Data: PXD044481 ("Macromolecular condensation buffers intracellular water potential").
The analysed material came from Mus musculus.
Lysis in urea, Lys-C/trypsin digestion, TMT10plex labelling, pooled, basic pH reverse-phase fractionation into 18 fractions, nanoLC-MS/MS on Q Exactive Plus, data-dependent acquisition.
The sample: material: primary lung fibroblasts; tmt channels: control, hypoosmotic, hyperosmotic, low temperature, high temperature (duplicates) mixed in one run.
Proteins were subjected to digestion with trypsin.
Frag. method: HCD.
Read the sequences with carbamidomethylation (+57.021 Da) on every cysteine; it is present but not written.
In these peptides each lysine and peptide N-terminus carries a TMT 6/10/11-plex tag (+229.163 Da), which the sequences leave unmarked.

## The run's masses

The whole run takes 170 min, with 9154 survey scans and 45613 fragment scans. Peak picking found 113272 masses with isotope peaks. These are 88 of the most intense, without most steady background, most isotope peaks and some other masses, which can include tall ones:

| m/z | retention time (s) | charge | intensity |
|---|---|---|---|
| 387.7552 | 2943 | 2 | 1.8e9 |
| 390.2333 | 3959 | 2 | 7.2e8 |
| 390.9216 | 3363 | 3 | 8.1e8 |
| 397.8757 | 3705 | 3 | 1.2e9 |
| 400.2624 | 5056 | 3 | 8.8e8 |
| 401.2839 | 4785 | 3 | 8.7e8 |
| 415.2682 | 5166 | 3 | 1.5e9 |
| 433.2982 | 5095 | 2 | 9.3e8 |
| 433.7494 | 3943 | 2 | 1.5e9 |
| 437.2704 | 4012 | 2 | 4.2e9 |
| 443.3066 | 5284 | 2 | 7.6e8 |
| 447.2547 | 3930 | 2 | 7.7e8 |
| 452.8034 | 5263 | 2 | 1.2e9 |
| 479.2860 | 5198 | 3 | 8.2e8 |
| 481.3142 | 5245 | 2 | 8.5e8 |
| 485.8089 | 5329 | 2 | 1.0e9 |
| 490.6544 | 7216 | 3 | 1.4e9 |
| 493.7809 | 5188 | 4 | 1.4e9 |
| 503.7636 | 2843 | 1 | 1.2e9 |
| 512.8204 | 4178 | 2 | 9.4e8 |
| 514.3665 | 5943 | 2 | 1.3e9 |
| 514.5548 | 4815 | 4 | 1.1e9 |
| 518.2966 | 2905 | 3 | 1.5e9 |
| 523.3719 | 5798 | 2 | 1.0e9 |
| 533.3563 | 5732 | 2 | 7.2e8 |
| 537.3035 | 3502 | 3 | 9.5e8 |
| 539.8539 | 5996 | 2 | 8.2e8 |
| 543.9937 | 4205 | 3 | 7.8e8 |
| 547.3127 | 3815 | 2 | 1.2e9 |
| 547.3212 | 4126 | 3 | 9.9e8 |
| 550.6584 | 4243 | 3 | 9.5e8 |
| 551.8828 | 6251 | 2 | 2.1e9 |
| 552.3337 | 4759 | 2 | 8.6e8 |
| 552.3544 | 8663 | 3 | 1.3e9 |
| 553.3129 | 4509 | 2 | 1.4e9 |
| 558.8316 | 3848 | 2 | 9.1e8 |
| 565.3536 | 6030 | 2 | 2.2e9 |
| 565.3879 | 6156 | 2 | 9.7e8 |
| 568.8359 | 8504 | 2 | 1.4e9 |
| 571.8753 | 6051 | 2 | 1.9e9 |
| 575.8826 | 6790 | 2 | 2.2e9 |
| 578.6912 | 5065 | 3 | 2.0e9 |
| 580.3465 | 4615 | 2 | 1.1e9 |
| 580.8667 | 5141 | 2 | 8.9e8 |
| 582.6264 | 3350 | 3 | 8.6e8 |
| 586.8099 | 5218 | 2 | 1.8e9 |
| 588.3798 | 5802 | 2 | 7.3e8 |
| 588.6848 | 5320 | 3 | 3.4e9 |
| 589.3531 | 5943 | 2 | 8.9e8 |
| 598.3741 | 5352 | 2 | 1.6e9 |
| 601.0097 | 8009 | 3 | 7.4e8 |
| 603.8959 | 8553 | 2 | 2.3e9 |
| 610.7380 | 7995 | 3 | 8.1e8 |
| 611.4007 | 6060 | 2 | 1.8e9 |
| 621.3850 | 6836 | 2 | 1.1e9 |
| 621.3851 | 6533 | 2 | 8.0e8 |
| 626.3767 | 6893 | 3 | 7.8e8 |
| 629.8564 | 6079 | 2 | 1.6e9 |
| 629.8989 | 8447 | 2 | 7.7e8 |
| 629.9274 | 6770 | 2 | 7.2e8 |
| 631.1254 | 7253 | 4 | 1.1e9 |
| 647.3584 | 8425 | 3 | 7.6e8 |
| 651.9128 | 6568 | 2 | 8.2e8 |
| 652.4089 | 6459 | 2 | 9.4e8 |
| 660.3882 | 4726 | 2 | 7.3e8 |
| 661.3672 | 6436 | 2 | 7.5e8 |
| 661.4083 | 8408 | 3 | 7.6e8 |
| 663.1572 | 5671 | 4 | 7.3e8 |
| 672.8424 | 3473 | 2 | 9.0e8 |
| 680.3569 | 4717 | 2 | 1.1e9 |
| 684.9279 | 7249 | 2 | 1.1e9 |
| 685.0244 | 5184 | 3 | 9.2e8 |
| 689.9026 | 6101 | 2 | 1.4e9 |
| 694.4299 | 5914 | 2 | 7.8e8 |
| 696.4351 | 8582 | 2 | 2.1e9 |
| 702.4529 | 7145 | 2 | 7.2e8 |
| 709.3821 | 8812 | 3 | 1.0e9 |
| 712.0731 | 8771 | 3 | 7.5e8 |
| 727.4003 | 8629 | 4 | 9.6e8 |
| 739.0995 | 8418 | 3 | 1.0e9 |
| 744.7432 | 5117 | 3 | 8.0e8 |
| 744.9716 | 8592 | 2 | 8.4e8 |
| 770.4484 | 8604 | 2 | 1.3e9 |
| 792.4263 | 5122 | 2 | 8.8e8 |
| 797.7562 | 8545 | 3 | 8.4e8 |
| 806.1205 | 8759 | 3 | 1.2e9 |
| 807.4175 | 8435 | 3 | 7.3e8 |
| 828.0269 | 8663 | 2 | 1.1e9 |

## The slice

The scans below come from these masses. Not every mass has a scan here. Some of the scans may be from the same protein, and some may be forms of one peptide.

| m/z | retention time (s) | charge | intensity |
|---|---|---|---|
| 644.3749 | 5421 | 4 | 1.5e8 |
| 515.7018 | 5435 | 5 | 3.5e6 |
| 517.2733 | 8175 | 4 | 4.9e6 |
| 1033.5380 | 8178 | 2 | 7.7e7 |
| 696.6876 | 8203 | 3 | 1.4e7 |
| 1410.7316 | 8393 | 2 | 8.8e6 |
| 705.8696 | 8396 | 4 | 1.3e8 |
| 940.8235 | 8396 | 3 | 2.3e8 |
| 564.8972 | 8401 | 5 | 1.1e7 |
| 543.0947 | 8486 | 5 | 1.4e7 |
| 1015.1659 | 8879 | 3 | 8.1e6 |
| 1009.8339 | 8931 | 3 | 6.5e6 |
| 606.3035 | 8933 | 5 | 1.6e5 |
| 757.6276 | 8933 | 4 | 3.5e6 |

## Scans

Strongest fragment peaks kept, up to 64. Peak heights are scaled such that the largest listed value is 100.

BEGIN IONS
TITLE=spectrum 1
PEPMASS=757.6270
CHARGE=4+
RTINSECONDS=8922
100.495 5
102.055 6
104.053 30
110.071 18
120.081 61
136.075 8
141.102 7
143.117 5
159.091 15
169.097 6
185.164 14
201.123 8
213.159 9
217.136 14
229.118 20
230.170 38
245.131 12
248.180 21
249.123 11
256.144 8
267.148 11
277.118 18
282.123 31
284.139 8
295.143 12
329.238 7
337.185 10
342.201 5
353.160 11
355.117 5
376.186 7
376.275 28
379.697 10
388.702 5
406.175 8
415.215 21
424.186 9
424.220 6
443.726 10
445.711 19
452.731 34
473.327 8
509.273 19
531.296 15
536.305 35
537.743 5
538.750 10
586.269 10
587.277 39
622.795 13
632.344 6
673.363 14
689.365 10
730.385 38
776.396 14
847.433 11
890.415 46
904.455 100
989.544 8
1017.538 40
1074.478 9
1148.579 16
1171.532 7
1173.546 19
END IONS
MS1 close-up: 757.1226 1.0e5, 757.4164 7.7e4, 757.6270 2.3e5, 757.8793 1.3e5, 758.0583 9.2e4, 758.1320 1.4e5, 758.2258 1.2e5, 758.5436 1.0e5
Interpreted peaks:
376.275	y1
536.305	y2
673.363	y3
337.185	y3 2+
730.385	y4
890.415	y5
445.711	y5 2+
538.750	y6 2+
1173.546	y7
587.277	y7 2+
622.795	y8 2+
329.238	b1
531.296	b3
632.344	b4
689.365	b5
776.396	b6
847.433	b7
904.455	b8
1017.538	b9
1148.579	b10
989.544	a9
141.102	int. AP-CO
169.097	int. AP
185.164	int. LV-CO
201.123	int. VE-CO
213.159	int. LV
217.136	int. LM-CO
229.118	int. VE
245.131	int. LM
249.123	int. EF-CO
256.144	int. PW-CO
267.148	int. FF-CO
277.118	int. EF
284.139	int. PW
295.143	int. FF
342.201	int. LVE
355.117	int. CGH
376.186	int. VEF
406.175	int. EFF-H2O
424.186	int. EFF
102.055	Imm-E
104.053	Imm-M
110.071	Imm-H
120.081	Imm-F
159.091	Imm-W
230.170	cleaved tag
Best candidate: VSDTGSAGLMLVEFFAPWCGHCK
P(correct): 0.99
Also possible: -

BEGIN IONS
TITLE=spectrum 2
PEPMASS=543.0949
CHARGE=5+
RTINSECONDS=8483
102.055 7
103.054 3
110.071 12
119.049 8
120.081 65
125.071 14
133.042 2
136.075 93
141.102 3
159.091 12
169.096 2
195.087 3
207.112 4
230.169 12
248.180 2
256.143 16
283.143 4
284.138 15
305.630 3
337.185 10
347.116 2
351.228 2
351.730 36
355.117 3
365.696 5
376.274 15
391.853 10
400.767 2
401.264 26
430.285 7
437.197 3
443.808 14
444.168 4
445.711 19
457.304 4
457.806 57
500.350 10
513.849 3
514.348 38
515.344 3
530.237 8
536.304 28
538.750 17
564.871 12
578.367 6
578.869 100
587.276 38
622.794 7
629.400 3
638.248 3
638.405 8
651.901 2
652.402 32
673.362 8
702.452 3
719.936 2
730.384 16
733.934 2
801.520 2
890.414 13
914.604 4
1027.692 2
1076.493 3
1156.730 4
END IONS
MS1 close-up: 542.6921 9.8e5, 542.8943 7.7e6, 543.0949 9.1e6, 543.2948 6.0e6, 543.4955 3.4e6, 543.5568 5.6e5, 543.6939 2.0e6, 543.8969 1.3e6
Interpreted peaks:
376.274	y1
536.304	y2
673.362	y3
337.185	y3 2+
730.384	y4
365.696	y4 2+
890.414	y5
445.711	y5 2+
1076.493	y6
538.750	y6 2+
587.276	y7 2+
391.853	y7 3+
622.794	y8 2+
702.452	b2
351.730	b2 2+
801.520	b3
401.264	b3 2+
914.604	b4
457.806	b4 2+
1027.692	b5
514.348	b5 2+
1156.730	b6
578.869	b6 2+
652.402	b7 2+
733.934	b8 2+
437.197	y5-NH3 2+
530.237	y6-NH3 2+
141.102	int. AP-CO
169.096	int. AP
195.087	int. GH
256.143	int. PW-CO
284.138	int. PW
347.116	int. WC
355.117	int. CGH
444.168	int. PWC
638.248	int. PWCGH
102.055	Imm-E
110.071	Imm-H
120.081	Imm-F
133.042	Imm-C(cam)
136.075	Imm-Y
159.091	Imm-W
230.169	cleaved tag
Best candidate: KDVLIEFYAPWCGHCK selected as M+1
P(correct): 0.99
Also possible: -

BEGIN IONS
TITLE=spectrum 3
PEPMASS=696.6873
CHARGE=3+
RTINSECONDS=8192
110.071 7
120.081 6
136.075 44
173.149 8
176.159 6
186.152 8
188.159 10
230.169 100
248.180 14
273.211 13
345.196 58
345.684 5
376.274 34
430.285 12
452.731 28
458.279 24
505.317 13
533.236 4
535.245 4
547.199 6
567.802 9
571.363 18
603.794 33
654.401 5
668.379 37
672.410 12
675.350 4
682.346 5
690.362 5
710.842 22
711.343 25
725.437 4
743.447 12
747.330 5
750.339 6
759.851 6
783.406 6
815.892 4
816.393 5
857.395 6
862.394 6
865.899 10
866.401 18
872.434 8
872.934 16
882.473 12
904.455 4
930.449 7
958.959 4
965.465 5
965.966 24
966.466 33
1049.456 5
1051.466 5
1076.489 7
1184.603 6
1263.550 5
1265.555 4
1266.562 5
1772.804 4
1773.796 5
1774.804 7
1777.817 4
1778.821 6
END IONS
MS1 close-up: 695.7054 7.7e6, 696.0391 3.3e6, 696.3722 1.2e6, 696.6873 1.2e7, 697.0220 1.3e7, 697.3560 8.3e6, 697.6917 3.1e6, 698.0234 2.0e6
Interpreted peaks: no assignments
Best candidate: none found

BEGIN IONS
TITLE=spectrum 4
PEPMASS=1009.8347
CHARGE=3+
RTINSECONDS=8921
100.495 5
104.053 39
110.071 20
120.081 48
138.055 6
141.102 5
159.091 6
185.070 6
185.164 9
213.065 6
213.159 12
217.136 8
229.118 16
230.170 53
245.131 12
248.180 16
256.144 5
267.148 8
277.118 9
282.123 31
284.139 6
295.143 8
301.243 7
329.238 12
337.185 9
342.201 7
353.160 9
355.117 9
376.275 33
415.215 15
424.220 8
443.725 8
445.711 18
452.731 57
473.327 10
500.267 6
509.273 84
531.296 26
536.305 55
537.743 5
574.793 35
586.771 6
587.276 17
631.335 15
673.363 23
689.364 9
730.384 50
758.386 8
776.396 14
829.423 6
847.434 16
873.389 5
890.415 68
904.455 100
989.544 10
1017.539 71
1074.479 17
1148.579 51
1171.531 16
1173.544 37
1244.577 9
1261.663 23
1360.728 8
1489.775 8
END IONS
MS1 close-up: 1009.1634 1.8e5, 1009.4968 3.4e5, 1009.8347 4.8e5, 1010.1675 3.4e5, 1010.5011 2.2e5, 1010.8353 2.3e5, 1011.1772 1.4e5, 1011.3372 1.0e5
Same neutral mass as scan 1, in a different charge state and at about the same time. Shared peaks include that scan's y2, y3, y3 2+, y4, y5, y5 2+, y7 and y7 2+.
Interpreted peaks:
376.275	y1
536.305	y2
673.363	y3
337.185	y3 2+
730.384	y4
890.415	y5
445.711	y5 2+
1173.544	y7
587.276	y7 2+
1244.577	y8
329.238	b1
531.296	b3
689.364	b5
776.396	b6
847.434	b7
904.455	b8
1017.539	b9
1148.579	b10
1261.663	b11
1360.728	b12
1489.775	b13
873.389	y5-NH3
758.386	b6-H2O
829.423	b7-H2O
301.243	a1
989.544	a9
185.164	int. LV-CO
213.159	int. LV
217.136	int. LM-CO
229.118	int. VE
245.131	int. LM
256.144	int. PW-CO
267.148	int. FF-CO
277.118	int. EF
284.139	int. PW
295.143	int. FF
342.201	int. LVE
355.117	int. CGH
104.053	Imm-M
110.071	Imm-H
120.081	Imm-F
159.091	Imm-W
230.170	cleaved tag
Best candidate: VSDTGSAGLMLVEFFAPWCGHCK
P(correct): 0.99
Also possible: -

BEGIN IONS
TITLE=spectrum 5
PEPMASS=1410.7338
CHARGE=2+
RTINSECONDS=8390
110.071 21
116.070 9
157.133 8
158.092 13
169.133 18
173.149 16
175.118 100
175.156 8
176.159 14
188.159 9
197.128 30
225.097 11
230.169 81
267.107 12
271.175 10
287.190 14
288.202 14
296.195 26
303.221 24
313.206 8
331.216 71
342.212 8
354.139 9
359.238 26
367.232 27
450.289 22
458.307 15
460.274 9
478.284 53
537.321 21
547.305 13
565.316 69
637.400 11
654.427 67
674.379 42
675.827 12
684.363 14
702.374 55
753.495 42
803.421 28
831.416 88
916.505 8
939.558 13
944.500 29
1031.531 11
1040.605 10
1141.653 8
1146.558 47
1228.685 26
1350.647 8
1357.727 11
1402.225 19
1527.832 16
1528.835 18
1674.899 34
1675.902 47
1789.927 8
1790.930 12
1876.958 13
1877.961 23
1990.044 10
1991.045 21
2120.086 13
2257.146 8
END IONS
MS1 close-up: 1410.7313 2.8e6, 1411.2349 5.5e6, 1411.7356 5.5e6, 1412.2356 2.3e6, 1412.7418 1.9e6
Interpreted peaks:
175.118	y1
288.202	y2
359.238	y3
458.307	y4
654.427	y6
753.495	y7
939.558	y9
1040.605	y10
1141.653	y11
1228.685	y12
1357.727	y13
1527.832	y15
1674.899	y16
1789.927	y17
1876.958	y18
1990.044	y19
331.216	b1
478.284	b2
565.316	b3
702.374	b4
831.416	b5
944.500	b6
1031.531	b7
1146.558	b8
1350.647	b10
158.092	y1-NH3
271.175	y2-NH3
342.212	y3-NH3
637.400	y6-NH3
460.274	b2-H2O
547.305	b3-H2O
684.363	b4-H2O
303.221	a1
450.289	a2
537.321	a3
674.379	a4
803.421	a5
916.505	a6
1402.225	parent-NH3 2+
169.133	int. VP-CO
197.128	int. VP
225.097	int. SH
267.107	int. HE
296.195	int. VPV
354.139	int. SHE
367.232	int. PVVA
110.071	Imm-H
230.169	cleaved tag
1528.835	y15 iso1
1675.902	y16 iso1
1790.930	y17 iso1
1877.961	y18 iso1
1991.045	y19 iso1
Best candidate: TFSHELSDFGLESTTGEVPVVAIR
P(correct): 0.99
Also possible: -

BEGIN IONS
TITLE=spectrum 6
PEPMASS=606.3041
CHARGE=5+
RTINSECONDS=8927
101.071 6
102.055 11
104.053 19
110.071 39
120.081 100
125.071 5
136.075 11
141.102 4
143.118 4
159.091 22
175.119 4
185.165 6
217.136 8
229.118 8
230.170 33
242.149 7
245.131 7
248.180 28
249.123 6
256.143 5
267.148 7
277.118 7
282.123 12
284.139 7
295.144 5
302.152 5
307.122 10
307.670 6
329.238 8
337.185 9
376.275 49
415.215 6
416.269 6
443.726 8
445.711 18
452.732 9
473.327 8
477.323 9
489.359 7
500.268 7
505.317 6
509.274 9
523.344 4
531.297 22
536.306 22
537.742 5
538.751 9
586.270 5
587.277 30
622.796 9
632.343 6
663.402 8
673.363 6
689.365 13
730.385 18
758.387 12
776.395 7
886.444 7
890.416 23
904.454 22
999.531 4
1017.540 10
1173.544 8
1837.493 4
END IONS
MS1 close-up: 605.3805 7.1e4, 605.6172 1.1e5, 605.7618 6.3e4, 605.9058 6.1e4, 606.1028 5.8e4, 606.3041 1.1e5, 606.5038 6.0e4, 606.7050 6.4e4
The same neutral mass as scan 4, at another charge and at about the same time. Recurring here: scan 4's y2, y3, y3 2+, y4, y5, y5 2+, y7 and y7 2+.
Interpreted peaks:
376.275	y1
536.306	y2
673.363	y3
337.185	y3 2+
730.385	y4
890.416	y5
445.711	y5 2+
538.751	y6 2+
1173.544	y7
587.277	y7 2+
622.796	y8 2+
329.238	b1
416.269	b2
531.297	b3
632.343	b4
689.365	b5
776.395	b6
904.454	b8
1017.540	b9
758.387	b6-H2O
886.444	b8-H2O
999.531	b9-H2O
217.136	int. LM-CO
229.118	int. VE
242.149	int. AGL
245.131	int. LM
249.123	int. EF-CO
256.143	int. PW-CO
267.148	int. FF-CO
277.118	int. EF
284.139	int. PW
295.144	int. FF
302.152	int. GLM
102.055	Imm-E
104.053	Imm-M
110.071	Imm-H
120.081	Imm-F
159.091	Imm-W
230.170	cleaved tag
Best candidate: VSDTGSAGLMLVEFFAPWCGHCK
P(correct): 0.99
Also possible: -

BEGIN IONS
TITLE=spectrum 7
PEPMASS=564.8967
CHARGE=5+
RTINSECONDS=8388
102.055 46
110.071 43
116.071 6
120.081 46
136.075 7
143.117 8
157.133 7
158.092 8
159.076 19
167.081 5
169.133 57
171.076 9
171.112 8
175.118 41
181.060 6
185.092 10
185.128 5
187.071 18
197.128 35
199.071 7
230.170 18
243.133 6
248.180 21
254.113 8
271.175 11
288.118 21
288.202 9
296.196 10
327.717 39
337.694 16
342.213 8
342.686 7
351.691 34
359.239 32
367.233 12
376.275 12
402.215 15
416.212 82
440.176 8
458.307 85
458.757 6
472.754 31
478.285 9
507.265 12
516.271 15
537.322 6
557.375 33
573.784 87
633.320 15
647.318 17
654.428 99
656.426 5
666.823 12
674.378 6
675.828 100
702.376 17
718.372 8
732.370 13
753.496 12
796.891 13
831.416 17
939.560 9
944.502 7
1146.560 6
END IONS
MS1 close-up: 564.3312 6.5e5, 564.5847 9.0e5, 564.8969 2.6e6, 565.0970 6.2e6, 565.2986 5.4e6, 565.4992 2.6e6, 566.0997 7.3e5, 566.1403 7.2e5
The same neutral mass as scan 5, in a different charge state and at about the same time. The peaks in common include that scan's b8, y1, y2, y3, y4, y6, y7 and y9.
Interpreted peaks:
175.118	y1
288.202	y2
359.239	y3
458.307	y4
557.375	y5
654.428	y6
327.717	y6 2+
753.496	y7
939.560	y9
478.285	b2
702.376	b4
351.691	b4 2+
831.416	b5
416.212	b5 2+
944.502	b6
472.754	b6 2+
516.271	b7 2+
1146.560	b8
573.784	b8 2+
647.318	b9 2+
675.828	b10 2+
732.370	b11 2+
796.891	b12 2+
158.092	y1-NH3
271.175	y2-NH3
342.213	y3-NH3
342.686	b4-H2O 2+
507.265	b7-H2O 2+
666.823	b10-H2O 2+
537.322	a3
674.378	a4
143.117	int. GL-CO
157.133	int. AI-CO
159.076	int. TG
169.133	int. VP-CO
171.112	int. GL
185.128	int. AI
187.071	int. GE
197.128	int. VP
243.133	int. EL
288.118	int. TGE
296.196	int. VPV
367.233	int. PVVA
102.055	Imm-E
110.071	Imm-H
120.081	Imm-F
230.170	cleaved tag
Best candidate: TFSHELSDFGLESTTGEVPVVAIR
P(correct): 0.99
Also possible: -

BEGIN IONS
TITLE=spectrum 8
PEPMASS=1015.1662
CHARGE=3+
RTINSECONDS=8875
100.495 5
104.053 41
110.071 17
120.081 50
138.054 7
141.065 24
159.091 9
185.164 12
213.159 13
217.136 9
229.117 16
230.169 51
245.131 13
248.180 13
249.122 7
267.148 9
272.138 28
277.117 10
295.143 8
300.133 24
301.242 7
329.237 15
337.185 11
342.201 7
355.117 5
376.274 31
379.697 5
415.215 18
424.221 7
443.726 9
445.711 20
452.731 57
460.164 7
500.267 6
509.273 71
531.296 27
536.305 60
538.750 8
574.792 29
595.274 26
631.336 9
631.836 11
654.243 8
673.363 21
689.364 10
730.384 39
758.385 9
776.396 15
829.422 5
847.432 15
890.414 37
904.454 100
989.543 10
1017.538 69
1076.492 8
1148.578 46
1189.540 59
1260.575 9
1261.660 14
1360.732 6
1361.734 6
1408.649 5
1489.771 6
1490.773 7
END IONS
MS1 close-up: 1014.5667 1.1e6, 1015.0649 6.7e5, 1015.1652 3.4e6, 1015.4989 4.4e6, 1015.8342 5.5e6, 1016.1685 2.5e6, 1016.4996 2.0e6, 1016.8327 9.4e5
Relative to scan 6, this peptide measures about 15.99 Da heavier. Recurring here: scan 6's y1, y2, y3, y3 2+, y4, y5, y5 2+ and y6 2+. Moved by the same mass, divided by the ion's charge: scan 6's y7 to 1189.540, y7 2+ to 595.274.
Interpreted peaks:
376.274	y1
536.305	y2
673.363	y3
337.185	y3 2+
730.384	y4
890.414	y5
445.711	y5 2+
1076.492	y6
538.750	y6 2+
1189.540	y7
595.274	y7 2+
1260.575	y8
329.237	b1
531.296	b3
689.364	b5
776.396	b6
847.432	b7
904.454	b8
1017.538	b9
1148.578	b10
1261.660	b11
1360.732	b12
1489.771	b13
758.385	b6-H2O
829.422	b7-H2O
301.242	a1
989.543	a9
185.164	int. LV-CO
213.159	int. LV
217.136	int. LM-CO
229.117	int. VE
245.131	int. LM
249.122	int. EF-CO
267.148	int. FF-CO
272.138	int. P(ox)W-CO
277.117	int. EF
295.143	int. FF
300.133	int. P(ox)W
342.201	int. LVE
355.117	int. CGH
460.164	int. P(ox)WC
654.243	int. P(ox)WCGH
104.053	Imm-M
110.071	Imm-H
120.081	Imm-F
159.091	Imm-W
230.169	cleaved tag
1361.734	b12 iso1
1490.773	b13 iso1
Best candidate: VSDTGSAGLMLVEFFAP(ox)WCGHCK
P(correct): 0.80
Also possible: VSDTGSAGLMLVEFFAPW(ox)CGHCK (0.20)
Positional isomers that this scan does not fully resolve.

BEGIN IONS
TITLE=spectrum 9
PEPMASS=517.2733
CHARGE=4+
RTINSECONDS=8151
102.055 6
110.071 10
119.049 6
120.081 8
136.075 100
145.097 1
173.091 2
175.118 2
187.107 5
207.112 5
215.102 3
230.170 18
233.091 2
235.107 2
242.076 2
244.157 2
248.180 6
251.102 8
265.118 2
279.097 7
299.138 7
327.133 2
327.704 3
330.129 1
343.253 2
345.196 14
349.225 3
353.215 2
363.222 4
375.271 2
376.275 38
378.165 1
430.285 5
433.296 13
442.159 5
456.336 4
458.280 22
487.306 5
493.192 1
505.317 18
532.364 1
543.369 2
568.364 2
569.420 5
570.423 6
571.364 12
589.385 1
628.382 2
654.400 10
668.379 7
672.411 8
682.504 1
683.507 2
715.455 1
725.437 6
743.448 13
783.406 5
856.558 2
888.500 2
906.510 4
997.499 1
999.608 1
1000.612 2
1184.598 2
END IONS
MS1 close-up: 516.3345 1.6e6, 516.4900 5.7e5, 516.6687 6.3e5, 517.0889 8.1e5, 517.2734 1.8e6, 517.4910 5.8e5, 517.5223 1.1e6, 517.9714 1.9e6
Interpreted peaks:
376.275	y1
505.317	y2
668.379	y3
783.406	y4
997.499	y6
345.196	b1
458.280	b2
571.364	b3
672.411	b4
743.448	b5
906.510	b6
1184.598	b8
487.306	y2-H2O
244.157	y2-H2O 2+
654.400	b4-H2O
725.437	b5-H2O
888.500	b6-H2O
430.285	a2
543.369	a3
715.455	a5
145.097	int. TA-CO
173.091	int. TA
187.107	int. DV-CO
207.112	int. AY-CO
215.102	int. DV
235.107	int. AY
251.102	int. YD-CO
279.097	int. YD
299.138	int. YY-CO
327.133	int. YY
330.129	int. DVD
378.165	int. YDV
442.159	int. YYD
493.192	int. YDVD
102.055	Imm-E
136.075	Imm-Y
230.170	cleaved tag
Best candidate: DLLTAYYDVDYEK
P(correct): 0.99
Also possible: -

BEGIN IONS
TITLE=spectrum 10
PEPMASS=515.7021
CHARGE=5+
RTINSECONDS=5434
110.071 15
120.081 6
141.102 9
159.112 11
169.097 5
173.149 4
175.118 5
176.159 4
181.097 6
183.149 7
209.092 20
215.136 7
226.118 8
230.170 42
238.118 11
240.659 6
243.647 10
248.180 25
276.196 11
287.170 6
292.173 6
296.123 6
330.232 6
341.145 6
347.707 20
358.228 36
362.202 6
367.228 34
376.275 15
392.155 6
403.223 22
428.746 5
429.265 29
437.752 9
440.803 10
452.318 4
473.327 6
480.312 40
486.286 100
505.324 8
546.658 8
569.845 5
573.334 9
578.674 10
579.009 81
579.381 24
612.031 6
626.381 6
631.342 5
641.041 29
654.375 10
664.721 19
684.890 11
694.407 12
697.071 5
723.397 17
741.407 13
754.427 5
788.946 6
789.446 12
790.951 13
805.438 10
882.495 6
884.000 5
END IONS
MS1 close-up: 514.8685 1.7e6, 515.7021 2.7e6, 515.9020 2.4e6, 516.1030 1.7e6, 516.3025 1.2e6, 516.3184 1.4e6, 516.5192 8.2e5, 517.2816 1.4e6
Interpreted peaks:
376.275	y1
440.803	y3 2+
505.324	y4 2+
569.845	y5 2+
684.890	y7 2+
546.658	y9 3+
579.009	y10 3+
612.031	y11 3+
641.041	y12 3+
664.721	y13 3+
697.071	y14 3+
358.228	b1
429.265	b2
486.286	b3
654.375	b5
741.407	b6
754.427	y8-NH3 2+
723.397	b6-H2O
330.232	a1
626.381	a5
141.102	int. PA-CO
169.097	int. PA
226.118	int. AGP
120.081	Imm-F
230.170	cleaved tag
Best candidate: QAGPASVPLRTEEEFKK
P(correct): 0.99
Also possible: -

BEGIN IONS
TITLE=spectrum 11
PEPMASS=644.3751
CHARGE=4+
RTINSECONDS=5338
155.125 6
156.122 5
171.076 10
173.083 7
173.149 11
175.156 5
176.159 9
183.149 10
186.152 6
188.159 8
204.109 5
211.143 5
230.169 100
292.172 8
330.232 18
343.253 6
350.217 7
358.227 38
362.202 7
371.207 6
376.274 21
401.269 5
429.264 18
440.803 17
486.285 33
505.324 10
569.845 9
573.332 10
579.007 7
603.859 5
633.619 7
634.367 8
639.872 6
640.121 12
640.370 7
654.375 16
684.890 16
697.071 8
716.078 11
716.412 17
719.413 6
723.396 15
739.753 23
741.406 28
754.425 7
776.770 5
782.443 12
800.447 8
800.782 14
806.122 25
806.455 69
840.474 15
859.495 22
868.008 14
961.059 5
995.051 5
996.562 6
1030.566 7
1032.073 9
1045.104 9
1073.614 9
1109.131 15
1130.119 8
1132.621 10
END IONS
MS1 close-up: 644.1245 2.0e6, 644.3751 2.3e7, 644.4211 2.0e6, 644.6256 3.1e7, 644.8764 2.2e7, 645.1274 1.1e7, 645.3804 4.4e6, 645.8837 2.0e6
The same neutral mass as scan 10, at another charge, but 2 min earlier. Shared peaks include that scan's b6, y1, y3 2+, y4 2+, y5 2+, y7 2+, y10 3+ and y14 3+.
Interpreted peaks:
376.274	y1
440.803	y3 2+
505.324	y4 2+
569.845	y5 2+
634.367	y6 2+
684.890	y7 2+
868.008	y10 2+
579.007	y10 3+
961.059	y12 2+
1045.104	y14 2+
697.071	y14 3+
1073.614	y15 2+
716.078	y15 3+
1109.131	y16 2+
739.753	y16 3+
358.227	b1
429.264	b2
486.285	b3
654.375	b5
741.406	b6
840.474	b7
603.859	b10 2+
754.425	y8-NH3 2+
859.495	y10-NH3 2+
723.396	b6-H2O
330.232	a1
401.269	a2
639.872	parent-H2O 4+
640.121	parent-NH3 4+
183.149	int. PL-CO
211.143	int. PL
230.169	cleaved tag
640.370	parent-NH3 4+ iso1
716.412	y15 3+ iso1
Best candidate: QAGPASVPLRTEEEFKK
P(correct): 0.99
Also possible: -

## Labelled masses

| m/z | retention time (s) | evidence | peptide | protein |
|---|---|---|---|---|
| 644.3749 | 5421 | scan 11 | QAGPASVPLRTEEEFKK | Pdia3 |
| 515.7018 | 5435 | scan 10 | QAGPASVPLRTEEEFKK | Pdia3 |
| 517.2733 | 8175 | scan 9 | DLLTAYYDVDYEK | Pdia3 |
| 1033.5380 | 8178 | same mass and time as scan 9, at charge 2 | DLLTAYYDVDYEK | Pdia3 |
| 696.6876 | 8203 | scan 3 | no label | - |
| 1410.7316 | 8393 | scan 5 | TFSHELSDFGLESTTGEVPVVAIR | Pdia3 |
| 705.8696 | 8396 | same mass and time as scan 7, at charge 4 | TFSHELSDFGLESTTGEVPVVAIR | Pdia3 |
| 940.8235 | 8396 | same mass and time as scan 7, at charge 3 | TFSHELSDFGLESTTGEVPVVAIR | Pdia3 |
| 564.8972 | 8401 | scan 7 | TFSHELSDFGLESTTGEVPVVAIR | Pdia3 |
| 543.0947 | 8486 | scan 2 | KDVLIEFYAPWCGHCK selected as M+1 | Pdia3 (or a close relative) |
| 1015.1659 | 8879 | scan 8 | VSDTGSAGLMLVEFFAP(ox)WCGHCK (site uncertain) | Pdia3 |
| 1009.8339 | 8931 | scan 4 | VSDTGSAGLMLVEFFAPWCGHCK | Pdia3 |
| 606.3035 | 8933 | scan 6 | VSDTGSAGLMLVEFFAPWCGHCK | Pdia3 |
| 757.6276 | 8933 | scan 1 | VSDTGSAGLMLVEFFAPWCGHCK | Pdia3 |

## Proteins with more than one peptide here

- Scans 1, 2, 4, 5, 6, 7, 8, 9, 10 and 11: 5 peptides of Protein disulfide-isomerase A3 (Pdia3, P27773). These scans cover residues 39-61, 131-147, 259-271, 306-329 and 395-410 of its 505 residues. 1 of the peptides could also come from a close relative.